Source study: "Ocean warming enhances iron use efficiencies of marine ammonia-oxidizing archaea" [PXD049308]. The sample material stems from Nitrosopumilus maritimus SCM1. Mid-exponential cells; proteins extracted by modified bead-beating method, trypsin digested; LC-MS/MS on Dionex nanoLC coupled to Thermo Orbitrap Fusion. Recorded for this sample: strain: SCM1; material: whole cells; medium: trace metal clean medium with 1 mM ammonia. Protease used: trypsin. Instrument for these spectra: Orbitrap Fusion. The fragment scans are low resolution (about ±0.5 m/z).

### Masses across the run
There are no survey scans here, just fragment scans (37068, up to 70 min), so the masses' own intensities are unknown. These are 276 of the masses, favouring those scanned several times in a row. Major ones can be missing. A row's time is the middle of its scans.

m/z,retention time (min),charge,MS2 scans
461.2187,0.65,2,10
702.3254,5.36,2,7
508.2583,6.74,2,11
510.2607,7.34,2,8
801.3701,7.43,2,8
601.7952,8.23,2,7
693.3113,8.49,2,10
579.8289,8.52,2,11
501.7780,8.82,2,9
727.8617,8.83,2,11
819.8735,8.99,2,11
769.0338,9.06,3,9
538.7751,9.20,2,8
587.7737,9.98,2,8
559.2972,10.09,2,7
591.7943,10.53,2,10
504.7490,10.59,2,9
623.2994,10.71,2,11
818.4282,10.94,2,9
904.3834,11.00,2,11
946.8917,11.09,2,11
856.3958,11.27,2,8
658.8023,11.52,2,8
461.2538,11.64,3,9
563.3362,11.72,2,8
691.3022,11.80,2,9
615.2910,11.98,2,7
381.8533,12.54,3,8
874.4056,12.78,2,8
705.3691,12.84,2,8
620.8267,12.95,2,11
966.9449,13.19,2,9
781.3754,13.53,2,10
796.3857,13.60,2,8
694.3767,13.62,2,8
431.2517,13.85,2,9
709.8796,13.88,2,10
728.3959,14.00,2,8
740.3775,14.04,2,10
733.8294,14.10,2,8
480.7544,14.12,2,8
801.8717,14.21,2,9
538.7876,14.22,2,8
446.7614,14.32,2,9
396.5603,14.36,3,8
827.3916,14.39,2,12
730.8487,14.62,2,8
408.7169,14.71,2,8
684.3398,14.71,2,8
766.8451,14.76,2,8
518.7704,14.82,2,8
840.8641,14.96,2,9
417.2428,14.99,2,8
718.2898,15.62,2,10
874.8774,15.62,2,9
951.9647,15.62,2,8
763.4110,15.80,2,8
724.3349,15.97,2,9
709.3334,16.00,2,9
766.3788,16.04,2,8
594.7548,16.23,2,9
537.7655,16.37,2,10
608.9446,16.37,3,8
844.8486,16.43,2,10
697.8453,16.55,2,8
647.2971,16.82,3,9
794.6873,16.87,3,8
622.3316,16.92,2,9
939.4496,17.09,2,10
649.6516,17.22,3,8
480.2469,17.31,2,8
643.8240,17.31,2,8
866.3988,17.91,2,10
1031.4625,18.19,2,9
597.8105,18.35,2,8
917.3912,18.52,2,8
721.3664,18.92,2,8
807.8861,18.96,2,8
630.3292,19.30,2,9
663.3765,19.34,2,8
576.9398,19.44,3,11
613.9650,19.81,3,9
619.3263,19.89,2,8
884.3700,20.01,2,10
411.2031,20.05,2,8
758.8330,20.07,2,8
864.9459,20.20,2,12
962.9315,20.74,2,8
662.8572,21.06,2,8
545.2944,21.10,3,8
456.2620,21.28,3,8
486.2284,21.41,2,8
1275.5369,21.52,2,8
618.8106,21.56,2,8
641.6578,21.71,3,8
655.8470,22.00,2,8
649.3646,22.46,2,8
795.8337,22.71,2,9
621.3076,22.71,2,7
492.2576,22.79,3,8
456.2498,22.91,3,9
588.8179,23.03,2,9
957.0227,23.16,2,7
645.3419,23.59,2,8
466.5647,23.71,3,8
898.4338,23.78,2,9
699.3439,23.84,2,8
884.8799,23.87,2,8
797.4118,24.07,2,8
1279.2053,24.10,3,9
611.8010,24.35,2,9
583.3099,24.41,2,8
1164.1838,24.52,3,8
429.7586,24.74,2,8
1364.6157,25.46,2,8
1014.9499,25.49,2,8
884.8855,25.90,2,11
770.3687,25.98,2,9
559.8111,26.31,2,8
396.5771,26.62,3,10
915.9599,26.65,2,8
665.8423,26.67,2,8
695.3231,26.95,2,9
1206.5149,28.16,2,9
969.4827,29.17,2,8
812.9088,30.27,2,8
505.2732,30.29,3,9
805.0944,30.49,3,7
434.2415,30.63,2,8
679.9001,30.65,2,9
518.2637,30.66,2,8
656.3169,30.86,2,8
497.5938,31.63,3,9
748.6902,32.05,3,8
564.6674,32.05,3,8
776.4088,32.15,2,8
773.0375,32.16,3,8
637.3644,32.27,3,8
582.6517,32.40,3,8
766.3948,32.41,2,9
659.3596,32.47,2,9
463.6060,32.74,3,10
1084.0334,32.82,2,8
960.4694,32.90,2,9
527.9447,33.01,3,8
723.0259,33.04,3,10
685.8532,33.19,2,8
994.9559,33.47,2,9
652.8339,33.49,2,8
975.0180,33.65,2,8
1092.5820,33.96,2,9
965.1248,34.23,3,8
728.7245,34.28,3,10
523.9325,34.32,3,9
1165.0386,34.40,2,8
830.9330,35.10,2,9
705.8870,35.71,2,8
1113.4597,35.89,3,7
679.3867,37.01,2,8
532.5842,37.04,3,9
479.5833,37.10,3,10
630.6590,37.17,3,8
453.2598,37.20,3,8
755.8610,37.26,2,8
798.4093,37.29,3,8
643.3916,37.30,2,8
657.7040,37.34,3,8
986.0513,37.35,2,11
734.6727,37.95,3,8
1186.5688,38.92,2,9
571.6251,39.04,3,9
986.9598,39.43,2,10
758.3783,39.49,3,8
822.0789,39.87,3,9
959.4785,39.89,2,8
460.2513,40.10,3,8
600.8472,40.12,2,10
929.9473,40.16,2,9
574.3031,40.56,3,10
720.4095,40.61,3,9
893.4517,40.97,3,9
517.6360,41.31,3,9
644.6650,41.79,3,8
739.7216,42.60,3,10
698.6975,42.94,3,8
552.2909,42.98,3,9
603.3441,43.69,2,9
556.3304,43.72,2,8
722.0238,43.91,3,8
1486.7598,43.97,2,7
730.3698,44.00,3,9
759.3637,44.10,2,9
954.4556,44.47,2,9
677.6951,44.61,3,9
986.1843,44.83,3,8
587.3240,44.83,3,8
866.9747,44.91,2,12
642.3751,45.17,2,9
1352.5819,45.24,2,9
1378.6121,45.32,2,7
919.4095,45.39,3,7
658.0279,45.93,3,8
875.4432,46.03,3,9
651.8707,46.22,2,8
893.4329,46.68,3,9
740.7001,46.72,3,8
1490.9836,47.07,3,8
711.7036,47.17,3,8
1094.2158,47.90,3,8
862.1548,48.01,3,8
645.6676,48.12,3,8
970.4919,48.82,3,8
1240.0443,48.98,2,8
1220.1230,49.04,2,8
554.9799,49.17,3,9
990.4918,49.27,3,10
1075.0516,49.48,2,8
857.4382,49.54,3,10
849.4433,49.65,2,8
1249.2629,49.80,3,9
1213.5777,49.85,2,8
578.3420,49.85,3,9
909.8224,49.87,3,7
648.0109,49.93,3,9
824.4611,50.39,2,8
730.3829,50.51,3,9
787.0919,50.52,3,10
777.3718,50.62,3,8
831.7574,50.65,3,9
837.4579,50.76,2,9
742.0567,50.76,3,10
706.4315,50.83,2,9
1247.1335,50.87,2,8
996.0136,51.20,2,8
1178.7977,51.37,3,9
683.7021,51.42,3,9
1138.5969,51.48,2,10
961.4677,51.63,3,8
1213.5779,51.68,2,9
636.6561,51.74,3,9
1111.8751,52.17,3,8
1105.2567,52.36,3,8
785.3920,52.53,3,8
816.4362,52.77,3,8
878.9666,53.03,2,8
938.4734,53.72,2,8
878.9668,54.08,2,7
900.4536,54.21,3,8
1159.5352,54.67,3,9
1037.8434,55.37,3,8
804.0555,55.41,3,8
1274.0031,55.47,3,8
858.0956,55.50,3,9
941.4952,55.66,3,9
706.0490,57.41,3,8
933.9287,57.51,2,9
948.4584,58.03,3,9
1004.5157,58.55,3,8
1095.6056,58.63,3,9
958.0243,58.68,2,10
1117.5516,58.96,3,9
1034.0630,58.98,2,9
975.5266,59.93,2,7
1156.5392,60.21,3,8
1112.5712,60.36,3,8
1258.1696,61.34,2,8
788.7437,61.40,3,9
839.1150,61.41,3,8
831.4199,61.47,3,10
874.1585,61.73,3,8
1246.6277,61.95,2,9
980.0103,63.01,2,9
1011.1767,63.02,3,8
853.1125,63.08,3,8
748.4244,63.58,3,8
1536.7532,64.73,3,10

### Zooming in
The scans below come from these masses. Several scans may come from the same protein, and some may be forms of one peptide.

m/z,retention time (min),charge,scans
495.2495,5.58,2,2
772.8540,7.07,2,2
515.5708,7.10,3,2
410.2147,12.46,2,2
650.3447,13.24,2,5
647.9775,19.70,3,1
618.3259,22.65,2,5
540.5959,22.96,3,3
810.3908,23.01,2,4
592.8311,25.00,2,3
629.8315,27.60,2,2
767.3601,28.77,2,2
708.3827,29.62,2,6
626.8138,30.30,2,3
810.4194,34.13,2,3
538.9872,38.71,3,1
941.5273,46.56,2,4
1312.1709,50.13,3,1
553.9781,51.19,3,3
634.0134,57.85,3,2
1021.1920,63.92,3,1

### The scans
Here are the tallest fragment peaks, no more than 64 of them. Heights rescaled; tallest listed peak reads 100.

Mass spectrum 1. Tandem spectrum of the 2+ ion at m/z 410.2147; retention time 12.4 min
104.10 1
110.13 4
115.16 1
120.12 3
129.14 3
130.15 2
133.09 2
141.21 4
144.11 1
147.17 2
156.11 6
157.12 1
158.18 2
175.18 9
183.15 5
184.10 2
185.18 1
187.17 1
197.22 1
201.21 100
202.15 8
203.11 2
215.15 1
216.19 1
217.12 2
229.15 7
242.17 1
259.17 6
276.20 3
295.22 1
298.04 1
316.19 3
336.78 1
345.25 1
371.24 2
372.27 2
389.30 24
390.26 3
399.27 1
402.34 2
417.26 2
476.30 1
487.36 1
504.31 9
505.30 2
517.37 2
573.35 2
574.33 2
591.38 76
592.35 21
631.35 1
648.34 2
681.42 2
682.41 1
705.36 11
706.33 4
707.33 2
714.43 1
Annotated peaks: y1+ +R = 175.18, y2+ +T = 276.20, y3+ +L = 389.30, y4+ +D = 504.31, y5+ +S = 591.38, b2+ +DI = 229.15, b3+ +S = 316.19, y1-NH3+ = 158.18, y2-NH3+ = 259.17, y3-NH3+ = 372.27, y5-NH3+ = 574.33, a2+ = 201.21, y3+ iso1 = 390.26, y4+ iso1 = 505.30, y5+ iso1 = 592.35
Proposed sequence: DISDLTR, probability 99%
Source protein: Regulatory protein ArsR (Nmar_1628, A9A646)

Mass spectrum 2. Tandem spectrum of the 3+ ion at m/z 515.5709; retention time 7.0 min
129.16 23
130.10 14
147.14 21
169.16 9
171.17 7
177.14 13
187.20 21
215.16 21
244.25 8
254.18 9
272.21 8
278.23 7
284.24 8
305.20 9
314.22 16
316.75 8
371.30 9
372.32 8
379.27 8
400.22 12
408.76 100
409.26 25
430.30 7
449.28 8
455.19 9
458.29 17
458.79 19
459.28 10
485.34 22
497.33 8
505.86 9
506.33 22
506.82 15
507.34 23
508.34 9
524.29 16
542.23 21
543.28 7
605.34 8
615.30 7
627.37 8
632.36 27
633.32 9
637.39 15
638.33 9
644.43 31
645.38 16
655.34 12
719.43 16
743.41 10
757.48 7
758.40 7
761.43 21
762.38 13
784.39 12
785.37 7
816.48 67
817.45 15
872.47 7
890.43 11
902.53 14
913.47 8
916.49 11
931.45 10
Annotated peaks: y1+ +K = 147.14, y2+ +H = 284.24, y3+ +S = 371.30, y4+ +N = 485.34, y5+ +F = 632.36, y5++ = 316.75, y6+ +E = 761.43, y7+ +E = 890.43, b4+ = 455.19, b5+ +S = 542.23, b6+ +I = 655.34, b7+ +E = 784.39, b8+ +E = 913.47, y1-H2O+ = 129.16, y5-NH3+ = 615.30, y6-H2O+ = 743.41, y7-H2O+ = 872.47, b2-H2O+ = 171.17, b5-H2O+ = 524.29, b5+ iso1 = 543.28, y5+ iso1 = 633.32, y6+ iso1 = 762.38, b7+ iso1 = 785.37
Proposed sequence: TSHESIEEFNSHK, probability 99%
Source protein: Regulatory protein ArsR (Nmar_1628, A9A646)

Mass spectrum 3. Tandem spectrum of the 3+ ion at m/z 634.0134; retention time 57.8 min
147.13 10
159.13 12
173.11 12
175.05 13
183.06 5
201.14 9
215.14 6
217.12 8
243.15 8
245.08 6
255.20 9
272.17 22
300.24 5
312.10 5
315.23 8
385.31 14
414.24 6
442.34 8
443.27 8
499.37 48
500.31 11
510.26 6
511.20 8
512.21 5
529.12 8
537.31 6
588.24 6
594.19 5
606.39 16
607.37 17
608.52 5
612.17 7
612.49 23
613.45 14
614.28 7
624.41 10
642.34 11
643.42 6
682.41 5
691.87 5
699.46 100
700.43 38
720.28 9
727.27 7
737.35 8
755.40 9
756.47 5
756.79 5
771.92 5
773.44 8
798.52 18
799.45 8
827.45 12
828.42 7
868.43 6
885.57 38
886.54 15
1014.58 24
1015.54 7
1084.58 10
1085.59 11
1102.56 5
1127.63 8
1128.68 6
Annotated peaks: y2+ +PR = 272.17, y3+ +L = 385.31, y4+ +N = 499.37, y5+ +I = 612.49, y6+ +S = 699.46, y7+ +V = 798.52, y8+ +S = 885.57, y9+ +E = 1014.58, y10+ +L = 1127.63, b5+ = 442.34, b7+ +SI = 642.34, b8+ +M = 773.44, b11+ +LES = 1102.56, y2-NH3+ = 255.20, y6-NH3+ = 682.41, b6-H2O+ = 511.20, b7-H2O+ = 624.41, b8-H2O+ = 755.40, b11-H2O+ = 1084.58, a2+ = 147.13, a5+ = 414.24, b2+ or y1+ = 175.05, y4+ iso1 = 500.31, b7+ iso1 = 643.42, y6+ iso1 = 700.43, b8-H2O+ iso1 = 756.47, y7+ iso1 = 799.45, y10+ iso1 = 1128.68
Proposed sequence: SSGPLSIMLESVSINLPR, probability 99%
Source protein: Regulatory protein ArsR (Nmar_1628, A9A646)

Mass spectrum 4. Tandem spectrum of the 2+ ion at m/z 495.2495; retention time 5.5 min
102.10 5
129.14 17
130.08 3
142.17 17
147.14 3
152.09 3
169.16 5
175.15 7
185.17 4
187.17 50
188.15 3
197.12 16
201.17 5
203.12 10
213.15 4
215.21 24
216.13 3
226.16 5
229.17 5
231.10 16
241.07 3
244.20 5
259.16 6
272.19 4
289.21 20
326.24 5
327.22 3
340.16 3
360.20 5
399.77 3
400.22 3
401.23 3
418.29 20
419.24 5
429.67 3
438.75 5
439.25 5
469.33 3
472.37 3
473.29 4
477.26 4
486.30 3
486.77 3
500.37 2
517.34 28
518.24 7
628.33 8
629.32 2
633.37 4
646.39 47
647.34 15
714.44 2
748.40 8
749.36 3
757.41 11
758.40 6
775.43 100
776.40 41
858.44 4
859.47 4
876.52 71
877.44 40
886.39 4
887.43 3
Annotated peaks: y1+ +R = 175.15, y2+ +N = 289.21, y3+ +E = 418.29, y4+ +V = 517.34, y4++ = 259.16, y5+ +E = 646.39, y6+ +E = 775.43, y7+ +T = 876.52, y7++ = 438.75, b2+ +IT = 215.21, b4+ +EE = 473.29, y2-NH3+ = 272.19, y3-H2O+ = 400.22, y3-NH3+ = 401.23, y4-NH3+ = 500.37, y5-H2O+ = 628.33, y6-H2O+ = 757.41, y7-H2O+ = 858.44, b2-H2O+ = 197.12, b3-H2O+ = 326.24, a2+ = 187.17, y3+ iso1 = 419.24, y4+ iso1 = 518.24, y5+ iso1 = 647.34, y6+ iso1 = 776.40, y7+ iso1 = 877.44
Proposed sequence: ITEEVENR, probability 99%
Source protein: Regulatory protein ArsR (Nmar_1628, A9A646)

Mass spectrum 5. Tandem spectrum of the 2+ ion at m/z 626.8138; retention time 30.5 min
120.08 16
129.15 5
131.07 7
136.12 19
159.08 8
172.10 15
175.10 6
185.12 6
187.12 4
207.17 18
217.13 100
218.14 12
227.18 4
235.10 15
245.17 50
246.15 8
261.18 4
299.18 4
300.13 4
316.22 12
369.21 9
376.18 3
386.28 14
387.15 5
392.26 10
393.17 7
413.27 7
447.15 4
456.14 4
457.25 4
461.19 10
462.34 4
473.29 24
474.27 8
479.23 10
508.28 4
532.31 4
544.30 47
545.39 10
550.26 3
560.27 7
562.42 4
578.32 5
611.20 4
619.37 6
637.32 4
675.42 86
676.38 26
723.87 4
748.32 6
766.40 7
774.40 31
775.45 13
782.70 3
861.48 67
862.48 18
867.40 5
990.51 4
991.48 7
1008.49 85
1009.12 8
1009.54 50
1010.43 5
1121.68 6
Annotated peaks: y1+ +R = 175.10, y3+ +PN = 386.28, y4+ +S = 473.29, y5+ +A = 544.30, y6+ +M = 675.42, y7+ +V = 774.40, y8+ +S = 861.48, y9+ +F = 1008.49, y10+ +I = 1121.68, b2+ +MI = 245.17, b3+ +F = 392.26, b4+ +S = 479.23, b5+ +V = 578.32, b8+ +MAS = 867.40, y3-NH3+ = 369.21, y9-H2O+ = 990.51, y9-NH3+ = 991.48, b2-H2O+ = 227.18, b4-H2O+ = 461.19, b5-H2O+ = 560.27, a2+ = 217.13, immonium F = 120.08, y3+ iso1 = 387.15, b4-H2O+ iso1 = 462.34, y4+ iso1 = 474.27, y5+ iso1 = 545.39, y6+ iso1 = 676.38, y7+ iso1 = 775.45, y8+ iso1 = 862.48
Proposed sequence: MIFSVMASPNR, probability 99%
Source protein: Regulatory protein ArsR (Nmar_1628, A9A646)

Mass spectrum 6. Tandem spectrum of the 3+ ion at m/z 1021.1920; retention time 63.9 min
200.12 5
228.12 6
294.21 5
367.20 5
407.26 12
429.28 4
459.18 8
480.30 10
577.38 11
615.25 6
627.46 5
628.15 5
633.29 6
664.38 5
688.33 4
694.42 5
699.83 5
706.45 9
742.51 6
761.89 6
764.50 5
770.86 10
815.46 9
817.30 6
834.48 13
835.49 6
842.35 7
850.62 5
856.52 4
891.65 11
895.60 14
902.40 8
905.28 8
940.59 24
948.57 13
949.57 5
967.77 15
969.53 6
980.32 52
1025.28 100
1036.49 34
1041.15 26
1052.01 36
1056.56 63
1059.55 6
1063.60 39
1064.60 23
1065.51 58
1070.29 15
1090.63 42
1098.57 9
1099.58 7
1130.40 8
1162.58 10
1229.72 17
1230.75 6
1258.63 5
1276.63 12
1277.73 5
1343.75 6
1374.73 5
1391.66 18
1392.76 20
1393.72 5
Annotated peaks: y2+ +FK = 294.21, y3+ +L = 407.26, y5+ +GL = 577.38, y6+ +E = 706.45, y8+ +GA = 834.48, y9+ +N = 948.57, y10+ +D = 1063.60, y11+ +V = 1162.58, y12+ +N = 1276.63, y13+ +D = 1391.66, b5+ = 480.30, b6+ +F = 627.46, b7+ +D = 742.51, b9+ +VQ = 969.53, b10+ +E = 1098.57, b11+ +M = 1229.72, y6-H2O+ = 688.33, y12-H2O+ = 1258.63, y13-NH3+ = 1374.73, b14-H2O++ or b14-NH3++ = 770.86, y8+ iso1 = 835.49, y9+ iso1 = 949.57, y10+ iso1 = 1064.60, b10+ iso1 = 1099.58, b11+ iso1 = 1230.75, y12+ iso1 = 1277.73, y13+ iso1 = 1392.76
Proposed sequence: LGLPVFDVQEMITNLDNVDNGAEGLLFK, probability 99%
Source protein: Regulatory protein ArsR (Nmar_1628, A9A646)

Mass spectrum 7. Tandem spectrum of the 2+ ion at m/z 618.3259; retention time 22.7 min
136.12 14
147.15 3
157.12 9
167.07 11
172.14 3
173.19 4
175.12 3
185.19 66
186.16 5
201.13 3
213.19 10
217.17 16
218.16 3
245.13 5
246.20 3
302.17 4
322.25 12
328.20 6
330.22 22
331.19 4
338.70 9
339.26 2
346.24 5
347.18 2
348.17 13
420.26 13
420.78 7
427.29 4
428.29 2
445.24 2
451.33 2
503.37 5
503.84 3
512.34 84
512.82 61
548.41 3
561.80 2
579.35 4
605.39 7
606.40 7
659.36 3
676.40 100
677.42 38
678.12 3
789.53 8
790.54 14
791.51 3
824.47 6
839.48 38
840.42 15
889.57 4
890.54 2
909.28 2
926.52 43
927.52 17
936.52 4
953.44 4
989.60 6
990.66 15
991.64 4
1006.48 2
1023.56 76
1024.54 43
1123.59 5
Annotated peaks: y1+ +R = 175.12, y2+ +F = 322.25, y3+ +E = 451.33, y4+ +Q = 579.35, y5+ +P = 676.40, y5++ = 338.70, y6+ +Y = 839.48, y6++ = 420.26, y7+ +S = 926.52, y8+ +P = 1023.56, y8++ = 512.34, y9++ +V = 561.80, b2+ +LV = 213.19, y1-H2O+ = 157.12, y5-NH3+ = 659.36, y8-NH3+ = 1006.48, a2+ = 185.19, immonium Y = 136.12, y5+ iso1 = 677.42, y6+ iso1 = 840.42, y7+ iso1 = 927.52, y8+ iso1 = 1024.54
Proposed sequence: LVPSYPQEFR, probability 99%
Source protein: Orotate phosphoribosyltransferase (pyrE, A9A401)

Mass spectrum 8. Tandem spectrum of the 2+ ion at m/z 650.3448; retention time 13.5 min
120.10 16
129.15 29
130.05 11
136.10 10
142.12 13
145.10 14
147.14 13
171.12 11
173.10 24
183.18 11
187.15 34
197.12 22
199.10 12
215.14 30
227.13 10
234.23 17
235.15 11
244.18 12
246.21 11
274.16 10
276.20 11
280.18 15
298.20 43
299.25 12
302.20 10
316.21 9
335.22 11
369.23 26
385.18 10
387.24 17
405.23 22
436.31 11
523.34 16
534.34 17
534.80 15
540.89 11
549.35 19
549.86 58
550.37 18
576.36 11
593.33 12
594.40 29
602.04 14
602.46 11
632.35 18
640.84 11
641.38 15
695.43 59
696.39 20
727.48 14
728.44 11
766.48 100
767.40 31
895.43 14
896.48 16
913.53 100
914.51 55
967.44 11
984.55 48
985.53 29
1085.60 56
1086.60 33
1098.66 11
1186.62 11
Annotated peaks: y1+ +K = 147.14, y2+ +S = 234.23, y3+ +T = 335.22, y4+ +T = 436.31, y5+ +S = 523.34, y6+ +A = 594.40, y7+ +T = 695.43, y8+ +A = 766.48, y9+ +F = 913.53, y10+ +A = 984.55, y11+ +T = 1085.60, y12+ +T = 1186.62, b2+ +LT = 215.14, b3+ +T = 316.21, b4+ +A = 387.24, b5+ +F = 534.34, y1-H2O+ = 129.15, y6-H2O+ = 576.36, y9-NH3+ = 896.48, b2-H2O+ = 197.12, b4-H2O+ = 369.23, a2+ = 187.15, prec-H2O++ = 641.38, immonium F = 120.10, y7+ iso1 = 696.39, y8+ iso1 = 767.40, y9+ iso1 = 914.51, y10+ iso1 = 985.53, y11+ iso1 = 1086.60
Proposed sequence: LTTAFATASTTSK, probability 99%
Source protein: Regulatory protein ArsR (Nmar_1628, A9A646)

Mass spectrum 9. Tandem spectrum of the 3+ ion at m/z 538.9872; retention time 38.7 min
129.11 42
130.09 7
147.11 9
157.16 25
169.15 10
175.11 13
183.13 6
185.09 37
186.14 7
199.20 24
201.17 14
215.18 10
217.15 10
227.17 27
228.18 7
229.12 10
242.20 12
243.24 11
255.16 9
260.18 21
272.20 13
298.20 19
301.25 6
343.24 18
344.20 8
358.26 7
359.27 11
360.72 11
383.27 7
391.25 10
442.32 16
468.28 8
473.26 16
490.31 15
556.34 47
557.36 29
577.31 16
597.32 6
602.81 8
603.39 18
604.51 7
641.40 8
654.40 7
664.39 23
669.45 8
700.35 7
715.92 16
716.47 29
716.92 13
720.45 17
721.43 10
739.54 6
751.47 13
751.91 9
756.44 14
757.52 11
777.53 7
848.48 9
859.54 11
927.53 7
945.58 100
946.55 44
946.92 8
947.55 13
Annotated peaks: y1+ +R = 175.11, y3+ +AL = 359.27, y4+ +M = 490.31, y5+ +S = 577.31, y6+ +S = 664.39, y7+ +L = 777.53, y8+ +A = 848.48, y9+ +P = 945.58, y11++ +MK = 602.81, y13++ +LL = 715.92, y14++ +A = 751.47, b2+ +LA = 185.09, b3+ +L = 298.20, y9-H2O+ = 927.53, a4+ = 383.27, a2+ or y1-H2O+ = 157.16, y9++ or y4-NH3+ = 473.26, y9+ iso1 = 946.55
Proposed sequence: LALLMKPALSSMALR, probability 99%
Source protein: Regulatory protein ArsR (Nmar_1628, A9A646)

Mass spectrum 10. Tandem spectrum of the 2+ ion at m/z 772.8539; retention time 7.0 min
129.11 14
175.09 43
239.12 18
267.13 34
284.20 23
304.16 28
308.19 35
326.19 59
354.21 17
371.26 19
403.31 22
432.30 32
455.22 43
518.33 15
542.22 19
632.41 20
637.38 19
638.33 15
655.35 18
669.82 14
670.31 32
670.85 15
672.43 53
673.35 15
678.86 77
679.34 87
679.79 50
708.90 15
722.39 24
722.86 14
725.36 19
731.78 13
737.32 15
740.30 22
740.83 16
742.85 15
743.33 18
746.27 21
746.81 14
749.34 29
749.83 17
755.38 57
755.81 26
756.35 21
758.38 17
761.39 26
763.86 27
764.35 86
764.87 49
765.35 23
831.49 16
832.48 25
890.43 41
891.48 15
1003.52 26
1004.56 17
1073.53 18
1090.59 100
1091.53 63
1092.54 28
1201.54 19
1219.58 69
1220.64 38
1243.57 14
The same neutral mass as scan 2, in a different charge state and at about the same time. The peaks in common include scan 2's b4+, b5+, b6+, y2+, y3+, y5+, y6+ and y7+.
Annotated peaks: y2+ +HK = 284.20, y3+ +S = 371.26, y5+ +FN = 632.41, y6+ +E = 761.39, y7+ +E = 890.43, y8+ +I = 1003.52, y9+ +S = 1090.59, y10+ +E = 1219.58, y11++ +H = 678.86, y12++ +S = 722.39, b3+ +TSH = 326.19, b4+ +E = 455.22, b5+ +S = 542.22, b6+ +I = 655.35, y1-H2O+ = 129.11, y2-NH3+ = 267.13, y3-NH3+ = 354.21, y6-H2O+ = 743.33, y9-NH3+ = 1073.53, y10-H2O+ = 1201.54, b3-H2O+ = 308.19, b6-H2O+ = 637.38, b11-H2O+ = 1243.57, prec-H2O++ = 763.86, y7+ iso1 = 891.48, y8+ iso1 = 1004.56, y9+ iso1 = 1091.53, y10+ iso1 = 1220.64
Proposed sequence: TSHESIEEFNSHK, probability 99%
Source protein: Regulatory protein ArsR (Nmar_1628, A9A646)

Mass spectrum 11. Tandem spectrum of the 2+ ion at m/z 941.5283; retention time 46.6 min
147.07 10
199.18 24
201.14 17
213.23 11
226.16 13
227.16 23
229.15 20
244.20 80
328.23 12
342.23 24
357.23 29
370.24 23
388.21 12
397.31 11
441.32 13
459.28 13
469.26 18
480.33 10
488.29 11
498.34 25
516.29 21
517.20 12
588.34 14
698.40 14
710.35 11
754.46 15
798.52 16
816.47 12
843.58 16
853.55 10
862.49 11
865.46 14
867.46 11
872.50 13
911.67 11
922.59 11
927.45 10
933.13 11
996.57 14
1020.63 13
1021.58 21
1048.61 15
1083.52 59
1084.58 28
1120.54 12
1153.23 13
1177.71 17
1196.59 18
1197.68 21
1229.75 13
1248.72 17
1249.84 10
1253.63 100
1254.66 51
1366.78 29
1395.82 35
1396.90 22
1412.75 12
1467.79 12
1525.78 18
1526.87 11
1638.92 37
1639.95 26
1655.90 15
Annotated peaks: y1+ +K = 147.07, y2+ +P = 244.20, y3+ +L = 357.23, y7+ = 798.52, y8+ +L = 911.67, y9+ +H = 1048.61, y10+ +E = 1177.71, y11+ +A = 1248.72, y12+ +F = 1395.82, y15++ +QTV = 862.49, b4+ = 388.21, b10+ = 1084.58, b11+ +L = 1197.68, b13+ +TN = 1412.75, b14+ +I = 1525.78, b15+ +L = 1638.92, y2-H2O+ = 226.16, y2-NH3+ = 227.16, b4-H2O+ = 370.24, b5-H2O+ = 469.26, b8-H2O+ = 816.47, a5+ = 459.28, y11+ iso1 = 1249.84, y12+ iso1 = 1396.90, b14+ iso1 = 1526.87, b15+ iso1 = 1639.95
Proposed sequence: TGQTVFAEHLLTNILPK, probability 99%
Source protein: Regulatory protein ArsR (Nmar_1628, A9A646)

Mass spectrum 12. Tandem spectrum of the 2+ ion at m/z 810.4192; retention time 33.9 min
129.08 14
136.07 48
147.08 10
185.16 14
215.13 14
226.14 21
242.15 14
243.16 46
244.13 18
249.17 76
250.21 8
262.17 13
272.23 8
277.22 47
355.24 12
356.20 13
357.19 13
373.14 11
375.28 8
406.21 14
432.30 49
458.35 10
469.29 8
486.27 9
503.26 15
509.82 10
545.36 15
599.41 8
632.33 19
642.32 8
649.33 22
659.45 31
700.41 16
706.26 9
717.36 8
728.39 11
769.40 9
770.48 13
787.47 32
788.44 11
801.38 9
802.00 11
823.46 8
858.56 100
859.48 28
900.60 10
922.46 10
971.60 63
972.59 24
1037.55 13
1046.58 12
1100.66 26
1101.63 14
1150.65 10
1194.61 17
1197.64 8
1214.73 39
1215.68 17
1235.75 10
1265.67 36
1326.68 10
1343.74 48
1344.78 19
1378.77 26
Annotated peaks: y1+ +K = 147.08, y2+ +D = 262.17, y3+ +L = 375.28, y4+ +G = 432.30, y5+ +I = 545.36, y6+ +N = 659.45, y7+ +Q = 787.47, y8+ +A = 858.56, y9+ +I = 971.60, y9++ = 486.27, y10+ +E = 1100.66, y11+ +N = 1214.73, y12+ +E = 1343.74, b2+ +YL = 277.22, b3+ +E = 406.21, b5+ +NE = 649.33, y1-H2O+ = 129.08, y6-NH3+ = 642.32, y7-NH3+ = 770.48, y11-NH3+ = 1197.64, y12-NH3+ = 1326.68, b4-NH3+ = 503.26, b5-NH3+ = 632.33, a2+ = 249.17, prec-H2O++ = 801.38, y7+ iso1 = 788.44, y8+ iso1 = 859.48, y9+ iso1 = 972.59, y10+ iso1 = 1101.63, y11+ iso1 = 1215.68, y12+ iso1 = 1344.78
Proposed sequence: YLENEIAQNIGLDK, probability 99%
Source protein: Orotate phosphoribosyltransferase (pyrE, A9A401)

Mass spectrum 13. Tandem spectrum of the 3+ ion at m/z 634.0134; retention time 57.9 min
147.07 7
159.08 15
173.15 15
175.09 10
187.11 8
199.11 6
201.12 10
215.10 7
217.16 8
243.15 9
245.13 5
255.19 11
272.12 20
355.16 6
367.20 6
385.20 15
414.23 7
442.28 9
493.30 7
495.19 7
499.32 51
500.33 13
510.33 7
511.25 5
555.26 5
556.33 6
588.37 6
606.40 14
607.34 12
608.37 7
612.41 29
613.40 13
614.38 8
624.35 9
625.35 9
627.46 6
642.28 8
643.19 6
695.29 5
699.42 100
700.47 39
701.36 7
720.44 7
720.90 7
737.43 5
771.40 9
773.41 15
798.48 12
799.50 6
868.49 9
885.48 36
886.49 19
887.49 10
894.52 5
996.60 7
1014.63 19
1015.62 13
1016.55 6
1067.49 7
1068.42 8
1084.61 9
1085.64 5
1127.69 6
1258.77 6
The same precursor as scan 3 and at about the same time. Recurring here: that scan's y3+, y4+, y5+, y6+, y7+, y8+, y9+ and y10+.
Annotated peaks: y2+ +PR = 272.12, y3+ +L = 385.20, y4+ +N = 499.32, y5+ +I = 612.41, y6+ +S = 699.42, y7+ +V = 798.48, y8+ +S = 885.48, y9+ +E = 1014.63, y10+ +L = 1127.69, y11+ +M = 1258.77, b5+ = 442.28, b7+ +SI = 642.28, b8+ +M = 773.41, y2-NH3+ = 255.19, y3-H2O+ = 367.20, y9-H2O+ = 996.60, y13-H2O++ = 720.90, b7-H2O+ = 624.35, b7-NH3+ = 625.35, b11-H2O+ = 1084.61, a2+ = 147.07, a5+ = 414.23, y1+ or b2+ = 175.09, y8-NH3+ or b9-H2O+ = 868.49, y4+ iso1 = 500.33, y5+ iso1 = 613.40, y6+ iso1 = 700.47, y7+ iso1 = 799.50, b11-H2O+ iso1 = 1085.64
Proposed sequence: SSGPLSIMLESVSINLPR, probability 99%
Source protein: Regulatory protein ArsR (Nmar_1628, A9A646)

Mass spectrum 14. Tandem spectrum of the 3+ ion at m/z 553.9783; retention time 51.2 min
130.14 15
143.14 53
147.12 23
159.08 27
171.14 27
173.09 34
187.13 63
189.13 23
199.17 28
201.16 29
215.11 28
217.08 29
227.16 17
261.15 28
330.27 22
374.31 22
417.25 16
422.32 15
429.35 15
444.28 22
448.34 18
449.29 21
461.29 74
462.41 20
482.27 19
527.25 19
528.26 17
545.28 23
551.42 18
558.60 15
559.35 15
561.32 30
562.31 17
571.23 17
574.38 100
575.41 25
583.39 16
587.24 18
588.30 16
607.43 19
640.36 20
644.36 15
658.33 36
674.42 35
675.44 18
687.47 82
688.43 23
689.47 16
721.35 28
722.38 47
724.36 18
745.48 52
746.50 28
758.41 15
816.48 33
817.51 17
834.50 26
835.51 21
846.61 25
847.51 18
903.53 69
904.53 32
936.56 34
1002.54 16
Annotated peaks: y1+ +K = 147.12, y3+ +GG = 261.15, y4+ +L = 374.31, y5+ +S = 461.29, y6+ +I = 574.38, y7+ +I = 687.47, y8+ +E = 816.48, y9+ +S = 903.53, y10+ +V = 1002.54, b2+ +IT = 215.11, b4+ +DV = 429.35, b6+ +SA = 587.24, b7+ +A = 658.33, y5-NH3+ = 444.28, b7-H2O+ = 640.36, a2+ = 187.13, y5+ iso1 = 462.41, y6+ iso1 = 575.41, y7+ iso1 = 688.43, y8+ iso1 = 817.51, y9+ iso1 = 904.53
Proposed sequence: ITDVSAAVSEIISLGGK, probability 99%
Source protein: Regulatory protein ArsR (Nmar_1628, A9A646)

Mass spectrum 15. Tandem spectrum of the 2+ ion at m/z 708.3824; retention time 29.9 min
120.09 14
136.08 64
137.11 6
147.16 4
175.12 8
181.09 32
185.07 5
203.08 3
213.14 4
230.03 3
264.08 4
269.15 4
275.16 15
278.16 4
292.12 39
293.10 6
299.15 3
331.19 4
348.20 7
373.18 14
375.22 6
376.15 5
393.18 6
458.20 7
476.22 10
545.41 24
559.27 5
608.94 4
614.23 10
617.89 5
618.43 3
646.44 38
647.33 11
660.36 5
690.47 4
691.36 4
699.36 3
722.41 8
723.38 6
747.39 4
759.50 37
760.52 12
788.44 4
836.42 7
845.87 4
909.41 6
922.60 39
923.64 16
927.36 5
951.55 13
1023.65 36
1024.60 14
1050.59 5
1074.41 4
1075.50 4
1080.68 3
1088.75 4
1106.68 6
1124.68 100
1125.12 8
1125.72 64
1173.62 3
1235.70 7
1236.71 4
Annotated peaks: y1+ +R = 175.12, y5+ = 545.41, y6+ +T = 646.44, y7+ +L = 759.50, y8+ +Y = 922.60, y9+ +T = 1023.65, y10+ +T = 1124.68, b2+ +YQ = 292.12, b3+ +T = 393.18, y10-H2O+ = 1106.68, y11-NH3+ = 1235.70, b2-NH3+ = 275.16, b3-H2O+ = 375.22, b4-H2O+ = 476.22, y6+ iso1 = 647.33, y7+ iso1 = 760.52, y8+ iso1 = 923.64, y9+ iso1 = 1024.60, y11-NH3+ iso1 = 1236.71
Proposed sequence: YQTTYLTGSLIR, probability 99%
Source protein: Regulatory protein ArsR (Nmar_1628, A9A646)

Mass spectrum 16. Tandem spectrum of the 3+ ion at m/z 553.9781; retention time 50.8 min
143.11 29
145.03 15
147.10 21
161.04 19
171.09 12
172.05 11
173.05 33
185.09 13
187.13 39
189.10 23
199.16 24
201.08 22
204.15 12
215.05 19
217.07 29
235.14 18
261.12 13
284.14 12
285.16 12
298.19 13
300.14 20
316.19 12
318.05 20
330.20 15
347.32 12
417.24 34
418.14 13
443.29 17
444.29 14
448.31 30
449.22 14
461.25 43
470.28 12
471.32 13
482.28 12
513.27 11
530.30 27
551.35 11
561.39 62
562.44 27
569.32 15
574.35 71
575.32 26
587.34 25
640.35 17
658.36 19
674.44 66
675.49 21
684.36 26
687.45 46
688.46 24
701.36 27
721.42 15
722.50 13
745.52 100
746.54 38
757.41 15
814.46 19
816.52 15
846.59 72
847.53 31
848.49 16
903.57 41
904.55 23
Same precursor as scan 14 and at about the same time. Recurring here: that scan's b7+, y1+, y3+, y5+, y6+, y7+, y8+ and y9+.
Annotated peaks: y1+ +K = 147.10, y2+ +G = 204.15, y3+ +G = 261.12, y5+ +SL = 461.25, y6+ +I = 574.35, y7+ +I = 687.45, y8+ +E = 816.52, y9+ +S = 903.57, b2+ +IT = 215.05, b3+ +D = 330.20, b6+ +VSA = 587.34, b7+ +A = 658.36, b6-H2O+ = 569.32, b7-H2O+ = 640.35, a2+ = 187.13, y5-H2O+ or y9-H2O++ = 443.29, b8+ or b16++ = 757.41, y6+ iso1 = 575.32, y7+ iso1 = 688.46, y9+ iso1 = 904.55
Proposed sequence: ITDVSAAVSEIISLGGK, probability 99%
Source protein: Regulatory protein ArsR (Nmar_1628, A9A646)

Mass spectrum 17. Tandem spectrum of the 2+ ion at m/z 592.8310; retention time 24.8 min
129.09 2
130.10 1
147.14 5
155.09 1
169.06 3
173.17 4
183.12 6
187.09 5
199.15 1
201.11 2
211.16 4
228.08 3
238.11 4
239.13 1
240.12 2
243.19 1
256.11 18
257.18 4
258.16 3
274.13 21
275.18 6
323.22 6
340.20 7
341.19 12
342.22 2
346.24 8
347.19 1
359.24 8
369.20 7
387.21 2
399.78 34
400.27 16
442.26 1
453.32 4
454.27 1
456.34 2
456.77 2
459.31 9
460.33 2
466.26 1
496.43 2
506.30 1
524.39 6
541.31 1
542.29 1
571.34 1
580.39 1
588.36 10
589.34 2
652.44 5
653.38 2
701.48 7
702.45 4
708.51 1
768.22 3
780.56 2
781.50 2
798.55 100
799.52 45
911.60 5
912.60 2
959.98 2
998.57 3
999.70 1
Annotated peaks: y1+ +K = 147.14, y2+ +Q = 275.18, y3+ +A = 346.24, y4+ +L = 459.31, y5+ +E = 588.36, y6+ +L = 701.48, y7+ +P = 798.55, y7++ = 399.78, y8+ +L = 911.60, y9+ +S = 998.57, b2+ +EG = 187.09, b3+ +S = 274.13, y1-H2O+ = 129.09, y7-H2O+ = 780.56, y7-NH3+ = 781.50, b2-H2O+ = 169.06, b3-H2O+ = 256.11, b4-H2O+ = 369.20, a4+ = 359.24, y4+ iso1 = 460.33, y5+ iso1 = 589.34, y6+ iso1 = 702.45, y7+ iso1 = 799.52, y8+ iso1 = 912.60, y9+ iso1 = 999.70
Proposed sequence: EGSLPLELAQK, probability 99%
Source protein: Regulatory protein ArsR (Nmar_1628, A9A646)

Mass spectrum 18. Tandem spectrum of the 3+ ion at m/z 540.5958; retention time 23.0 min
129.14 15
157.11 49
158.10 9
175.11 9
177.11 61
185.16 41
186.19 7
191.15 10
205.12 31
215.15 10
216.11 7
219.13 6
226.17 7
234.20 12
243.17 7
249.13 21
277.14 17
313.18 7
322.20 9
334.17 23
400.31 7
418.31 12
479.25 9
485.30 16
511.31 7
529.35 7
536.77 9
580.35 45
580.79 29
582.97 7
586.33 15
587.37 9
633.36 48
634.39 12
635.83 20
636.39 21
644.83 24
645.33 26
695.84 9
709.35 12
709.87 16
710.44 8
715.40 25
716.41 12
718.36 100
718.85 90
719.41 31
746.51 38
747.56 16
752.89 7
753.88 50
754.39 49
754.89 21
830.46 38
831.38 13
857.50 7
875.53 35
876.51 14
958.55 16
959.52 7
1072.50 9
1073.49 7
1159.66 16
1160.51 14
Annotated peaks: y1+ +R = 175.11, y2+ +F = 322.20, y3+ +Y = 485.30, y3++ = 243.17, y4+ +T = 586.33, y5+ +E = 715.40, y6+ +D = 830.46, y7+ +K = 958.55, y8+ +N = 1072.50, y8++ = 536.77, y9+ +S = 1159.66, y9++ = 580.35, y10++ +E = 644.83, y11++ +F = 718.36, y12++ +A = 753.88, b2+ +LA = 185.16, y10-H2O++ = 635.83, y11-H2O++ = 709.35, a2+ or y1-H2O+ = 157.11, y5+ iso1 = 716.41, y6+ iso1 = 831.38, y7+ iso1 = 959.52, y8+ iso1 = 1073.49, y9+ iso1 = 1160.51
Proposed sequence: LAFESNKDETYFR, probability 99%
Source protein: Regulatory protein ArsR (Nmar_1628, A9A646)

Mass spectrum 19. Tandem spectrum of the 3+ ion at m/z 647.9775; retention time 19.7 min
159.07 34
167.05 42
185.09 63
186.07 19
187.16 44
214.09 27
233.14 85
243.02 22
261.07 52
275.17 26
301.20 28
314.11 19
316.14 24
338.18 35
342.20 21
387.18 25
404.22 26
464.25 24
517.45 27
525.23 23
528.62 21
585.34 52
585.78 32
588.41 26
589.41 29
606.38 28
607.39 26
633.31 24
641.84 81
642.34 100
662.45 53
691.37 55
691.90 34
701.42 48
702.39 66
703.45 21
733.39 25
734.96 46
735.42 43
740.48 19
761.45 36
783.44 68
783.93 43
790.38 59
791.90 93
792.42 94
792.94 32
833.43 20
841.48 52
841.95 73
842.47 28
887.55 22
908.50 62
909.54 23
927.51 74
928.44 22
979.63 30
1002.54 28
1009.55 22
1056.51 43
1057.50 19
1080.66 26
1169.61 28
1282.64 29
Annotated peaks: y2+ +YR = 338.18, y5+ +HEE = 733.39, y6+ +G = 790.38, y7+ +H = 927.51, y7++ = 464.25, y8+ +E = 1056.51, y9+ +L = 1169.61, y9++ = 585.34, y10+ +L = 1282.64, y10++ = 641.84, y11++ +V = 691.37, y12++ +S = 734.96, y13++ +N = 791.90, y14++ +V = 841.48, b2+ +EM = 261.07, b2-H2O+ = 243.02, b3-H2O+ = 342.20, a2+ = 233.14, y13+++ or y8++ = 528.62, y7+ iso1 = 928.44, y8+ iso1 = 1057.50
Proposed sequence: EMVNSVLLEHGHEEYR, probability 99%
Source protein: Regulatory protein ArsR (Nmar_1628, A9A646)

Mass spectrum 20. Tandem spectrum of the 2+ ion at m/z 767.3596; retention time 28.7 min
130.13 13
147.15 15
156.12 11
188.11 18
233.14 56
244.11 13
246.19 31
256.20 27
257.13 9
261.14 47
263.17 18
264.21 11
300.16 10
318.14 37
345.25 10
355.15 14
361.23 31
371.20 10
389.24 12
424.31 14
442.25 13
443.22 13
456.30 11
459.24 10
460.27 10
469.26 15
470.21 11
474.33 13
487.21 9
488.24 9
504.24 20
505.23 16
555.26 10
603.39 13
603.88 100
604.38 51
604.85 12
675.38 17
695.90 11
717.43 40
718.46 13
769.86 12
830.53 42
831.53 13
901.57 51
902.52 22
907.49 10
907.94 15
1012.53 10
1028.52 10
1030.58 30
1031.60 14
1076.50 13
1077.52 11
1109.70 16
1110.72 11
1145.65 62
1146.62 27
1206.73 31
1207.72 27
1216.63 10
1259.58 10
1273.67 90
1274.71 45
Annotated peaks: y1+ +K = 147.15, y2+ +V = 246.19, y3+ +D = 361.23, y4+ +L = 474.33, y5+ +E = 603.39, y6+ +N = 717.43, y7+ +L = 830.53, y8+ +A = 901.57, y9+ +E = 1030.58, y10+ +D = 1145.65, y11+ +A = 1216.63, y12+ +G = 1273.67, b2+ +ME = 261.14, b3+ +G = 318.14, b4+ +A = 389.24, b5+ +D = 504.24, y1-NH3+ = 130.13, y4-H2O+ = 456.30, y9-H2O+ = 1012.53, b3-H2O+ = 300.16, b4-H2O+ = 371.20, a2+ = 233.14, y6+ iso1 = 718.46, y7+ iso1 = 831.53, y8+ iso1 = 902.52, y9+ iso1 = 1031.60, y10+ iso1 = 1146.62, y12+ iso1 = 1274.71
Proposed sequence: MEGADEALNELDVK, probability 99%
Source protein: Orotate phosphoribosyltransferase (pyrE, A9A401)

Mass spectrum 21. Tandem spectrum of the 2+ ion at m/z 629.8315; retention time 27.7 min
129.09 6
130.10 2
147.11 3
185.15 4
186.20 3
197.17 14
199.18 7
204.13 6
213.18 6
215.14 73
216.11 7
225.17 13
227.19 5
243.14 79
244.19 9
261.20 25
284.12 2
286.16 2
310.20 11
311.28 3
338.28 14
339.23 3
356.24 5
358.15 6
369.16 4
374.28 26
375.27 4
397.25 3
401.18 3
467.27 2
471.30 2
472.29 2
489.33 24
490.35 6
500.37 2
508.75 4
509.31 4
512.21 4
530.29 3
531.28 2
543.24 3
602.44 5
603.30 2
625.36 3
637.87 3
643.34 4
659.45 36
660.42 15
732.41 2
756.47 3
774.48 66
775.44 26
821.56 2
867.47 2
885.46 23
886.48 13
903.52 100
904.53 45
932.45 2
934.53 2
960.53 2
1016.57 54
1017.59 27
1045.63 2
Annotated peaks: y1+ +K = 147.11, y2+ +G = 204.13, y3+ +G = 261.20, y4+ +L = 374.28, y5+ +D = 489.33, y6+ +I = 602.44, y7+ +G = 659.45, y8+ +D = 774.48, y9+ +E = 903.52, y10+ +I = 1016.57, b2+ +EL = 243.14, b8+ = 885.46, y1-H2O+ = 129.09, y5-H2O+ = 471.30, y5-NH3+ = 472.29, y8-H2O+ = 756.47, b2-H2O+ = 225.17, b3-H2O+ = 338.28, b4-H2O+ = 467.27, b8-H2O+ = 867.47, a2+ = 215.14, y4+ iso1 = 375.27, y5+ iso1 = 490.35, y6+ iso1 = 603.30, y7+ iso1 = 660.42, y8+ iso1 = 775.44, y9+ iso1 = 904.53, y10+ iso1 = 1017.59
Proposed sequence: ELIEDGIDLGGK, probability 99%
Source protein: Regulatory protein ArsR (Nmar_1628, A9A646)

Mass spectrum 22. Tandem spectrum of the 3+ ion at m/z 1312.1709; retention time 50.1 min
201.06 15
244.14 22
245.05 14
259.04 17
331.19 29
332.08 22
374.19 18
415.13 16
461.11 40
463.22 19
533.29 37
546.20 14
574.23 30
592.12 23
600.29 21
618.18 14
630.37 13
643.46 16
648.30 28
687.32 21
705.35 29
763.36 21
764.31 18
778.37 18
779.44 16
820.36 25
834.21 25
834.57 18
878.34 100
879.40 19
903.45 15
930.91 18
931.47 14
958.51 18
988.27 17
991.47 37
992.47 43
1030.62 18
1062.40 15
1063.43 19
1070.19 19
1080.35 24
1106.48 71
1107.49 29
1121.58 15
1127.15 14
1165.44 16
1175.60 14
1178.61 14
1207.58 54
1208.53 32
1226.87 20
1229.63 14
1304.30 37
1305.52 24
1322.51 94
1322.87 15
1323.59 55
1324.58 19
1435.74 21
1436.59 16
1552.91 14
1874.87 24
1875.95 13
Annotated peaks: y2+ +PK = 244.14, y3+ +S = 331.19, y5+ +SD = 533.29, y6+ +D = 648.30, y7+ +D = 763.36, y8+ +D = 878.34, y9+ +L = 991.47, y10+ +D = 1106.48, y11+ +T = 1207.58, y13+ +LD = 1435.74, b4+ = 463.22, b5+ +E = 592.12, b6+ +L = 705.35, b7+ +E = 834.21, b9+ +MD = 1080.35, y6-H2O+ = 630.37, b2-H2O+ = 201.06, b5-H2O+ = 574.23, b6-H2O+ = 687.32, a10+ = 1165.44, b9-H2O+ or y19-H2O++ = 1062.40, y12+ or b11+ = 1322.51, y8+ iso1 = 879.40, y10+ iso1 = 1107.49, y11+ iso1 = 1208.53, y13+ iso1 = 1436.59
Proposed sequence: MSDEELEMDLEGDLDADMDDDDLDTDLDDDSDSPK, probability 90%
Source protein: Regulatory protein ArsR (Nmar_1628, A9A646)

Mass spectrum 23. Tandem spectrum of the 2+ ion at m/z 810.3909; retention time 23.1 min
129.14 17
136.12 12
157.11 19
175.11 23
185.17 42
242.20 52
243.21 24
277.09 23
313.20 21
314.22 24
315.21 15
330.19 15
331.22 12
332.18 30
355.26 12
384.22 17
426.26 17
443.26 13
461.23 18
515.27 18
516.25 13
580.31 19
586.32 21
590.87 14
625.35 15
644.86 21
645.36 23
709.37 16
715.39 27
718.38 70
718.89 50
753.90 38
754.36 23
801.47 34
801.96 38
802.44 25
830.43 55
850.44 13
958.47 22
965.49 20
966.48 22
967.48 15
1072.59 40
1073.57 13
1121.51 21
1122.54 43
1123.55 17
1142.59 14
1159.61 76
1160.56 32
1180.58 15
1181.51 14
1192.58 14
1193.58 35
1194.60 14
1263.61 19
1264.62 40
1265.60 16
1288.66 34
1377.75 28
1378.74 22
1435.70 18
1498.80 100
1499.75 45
Same neutral mass as scan 18, at another charge and at about the same time. Shared peaks include scan 18's y6+, y7+, y8+, y9+, y9++, y10++, y11++ and y12++.
Annotated peaks: y1+ +R = 175.11, y4+ +TYF = 586.32, y5+ +E = 715.39, y6+ +D = 830.43, y7+ +K = 958.47, y8+ +N = 1072.59, y9+ +S = 1159.61, y9++ = 580.31, y10+ +E = 1288.66, y10++ = 644.86, y11+ +F = 1435.70, y11++ = 718.38, y12++ +A = 753.90, b2+ +LA = 185.17, b3+ +F = 332.18, b4+ +E = 461.23, y9-NH3+ = 1142.59, b3-H2O+ = 314.22, b4-H2O+ = 443.26, b6-NH3+ = 645.36, y1-H2O+ or a2+ = 157.11, prec-H2O++ = 801.47, immonium Y = 136.12, y8+ iso1 = 1073.57, y9+ iso1 = 1160.56
Proposed sequence: LAFESNKDETYFR, probability 99%
Source protein: Regulatory protein ArsR (Nmar_1628, A9A646)

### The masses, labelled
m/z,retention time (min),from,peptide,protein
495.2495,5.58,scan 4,ITEEVENR,Regulatory protein ArsR (A9A646)
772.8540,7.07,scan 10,TSHESIEEFNSHK,Regulatory protein ArsR (A9A646)
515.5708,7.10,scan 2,TSHESIEEFNSHK,Regulatory protein ArsR (A9A646)
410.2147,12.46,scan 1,DISDLTR,Regulatory protein ArsR (A9A646)
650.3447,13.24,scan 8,LTTAFATASTTSK,Regulatory protein ArsR (A9A646)
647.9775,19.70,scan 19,EMVNSVLLEHGHEEYR,Regulatory protein ArsR (A9A646)
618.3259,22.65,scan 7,LVPSYPQEFR,pyrE
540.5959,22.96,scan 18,LAFESNKDETYFR,Regulatory protein ArsR (A9A646)
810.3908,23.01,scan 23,LAFESNKDETYFR,Regulatory protein ArsR (A9A646)
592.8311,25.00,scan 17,EGSLPLELAQK,Regulatory protein ArsR (A9A646)
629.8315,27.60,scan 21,ELIEDGIDLGGK,Regulatory protein ArsR (A9A646)
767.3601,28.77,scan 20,MEGADEALNELDVK,pyrE
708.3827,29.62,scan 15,YQTTYLTGSLIR,Regulatory protein ArsR (A9A646)
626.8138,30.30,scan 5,MIFSVMASPNR,Regulatory protein ArsR (A9A646)
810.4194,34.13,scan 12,YLENEIAQNIGLDK,pyrE
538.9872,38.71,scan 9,LALLMKPALSSMALR,Regulatory protein ArsR (A9A646)
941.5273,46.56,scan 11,TGQTVFAEHLLTNILPK,Regulatory protein ArsR (A9A646)
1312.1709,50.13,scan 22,MSDEELEMDLEGDLDADMDDDDLDTDLDDDSDSPK,Regulatory protein ArsR (A9A646)
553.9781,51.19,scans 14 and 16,ITDVSAAVSEIISLGGK,Regulatory protein ArsR (A9A646)
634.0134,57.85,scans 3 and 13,SSGPLSIMLESVSINLPR,Regulatory protein ArsR (A9A646)
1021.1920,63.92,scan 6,LGLPVFDVQEMITNLDNVDNGAEGLLFK,Regulatory protein ArsR (A9A646)

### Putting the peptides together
- Scans 1, 2, 3, 4, 5, 6, 8, 9, 10, 11, 13, 14, 15, 16, 17, 18, 19, 21, 22 and 23: 16 peptides of Regulatory protein ArsR (Nmar_1628, A9A646). These scans cover residues 3-37, 51-61, 147-159, 167-185, 189-216, 222-266, 298-309, 367-379, 430-446, 466-496, 499-513 and 516-522 of its 723 residues.
- Scans 7, 12 and 20: 3 peptides of Orotate phosphoribosyltransferase (pyrE, A9A401). These scans cover residues 38-47, 52-65 and 154-167 of its 201 residues.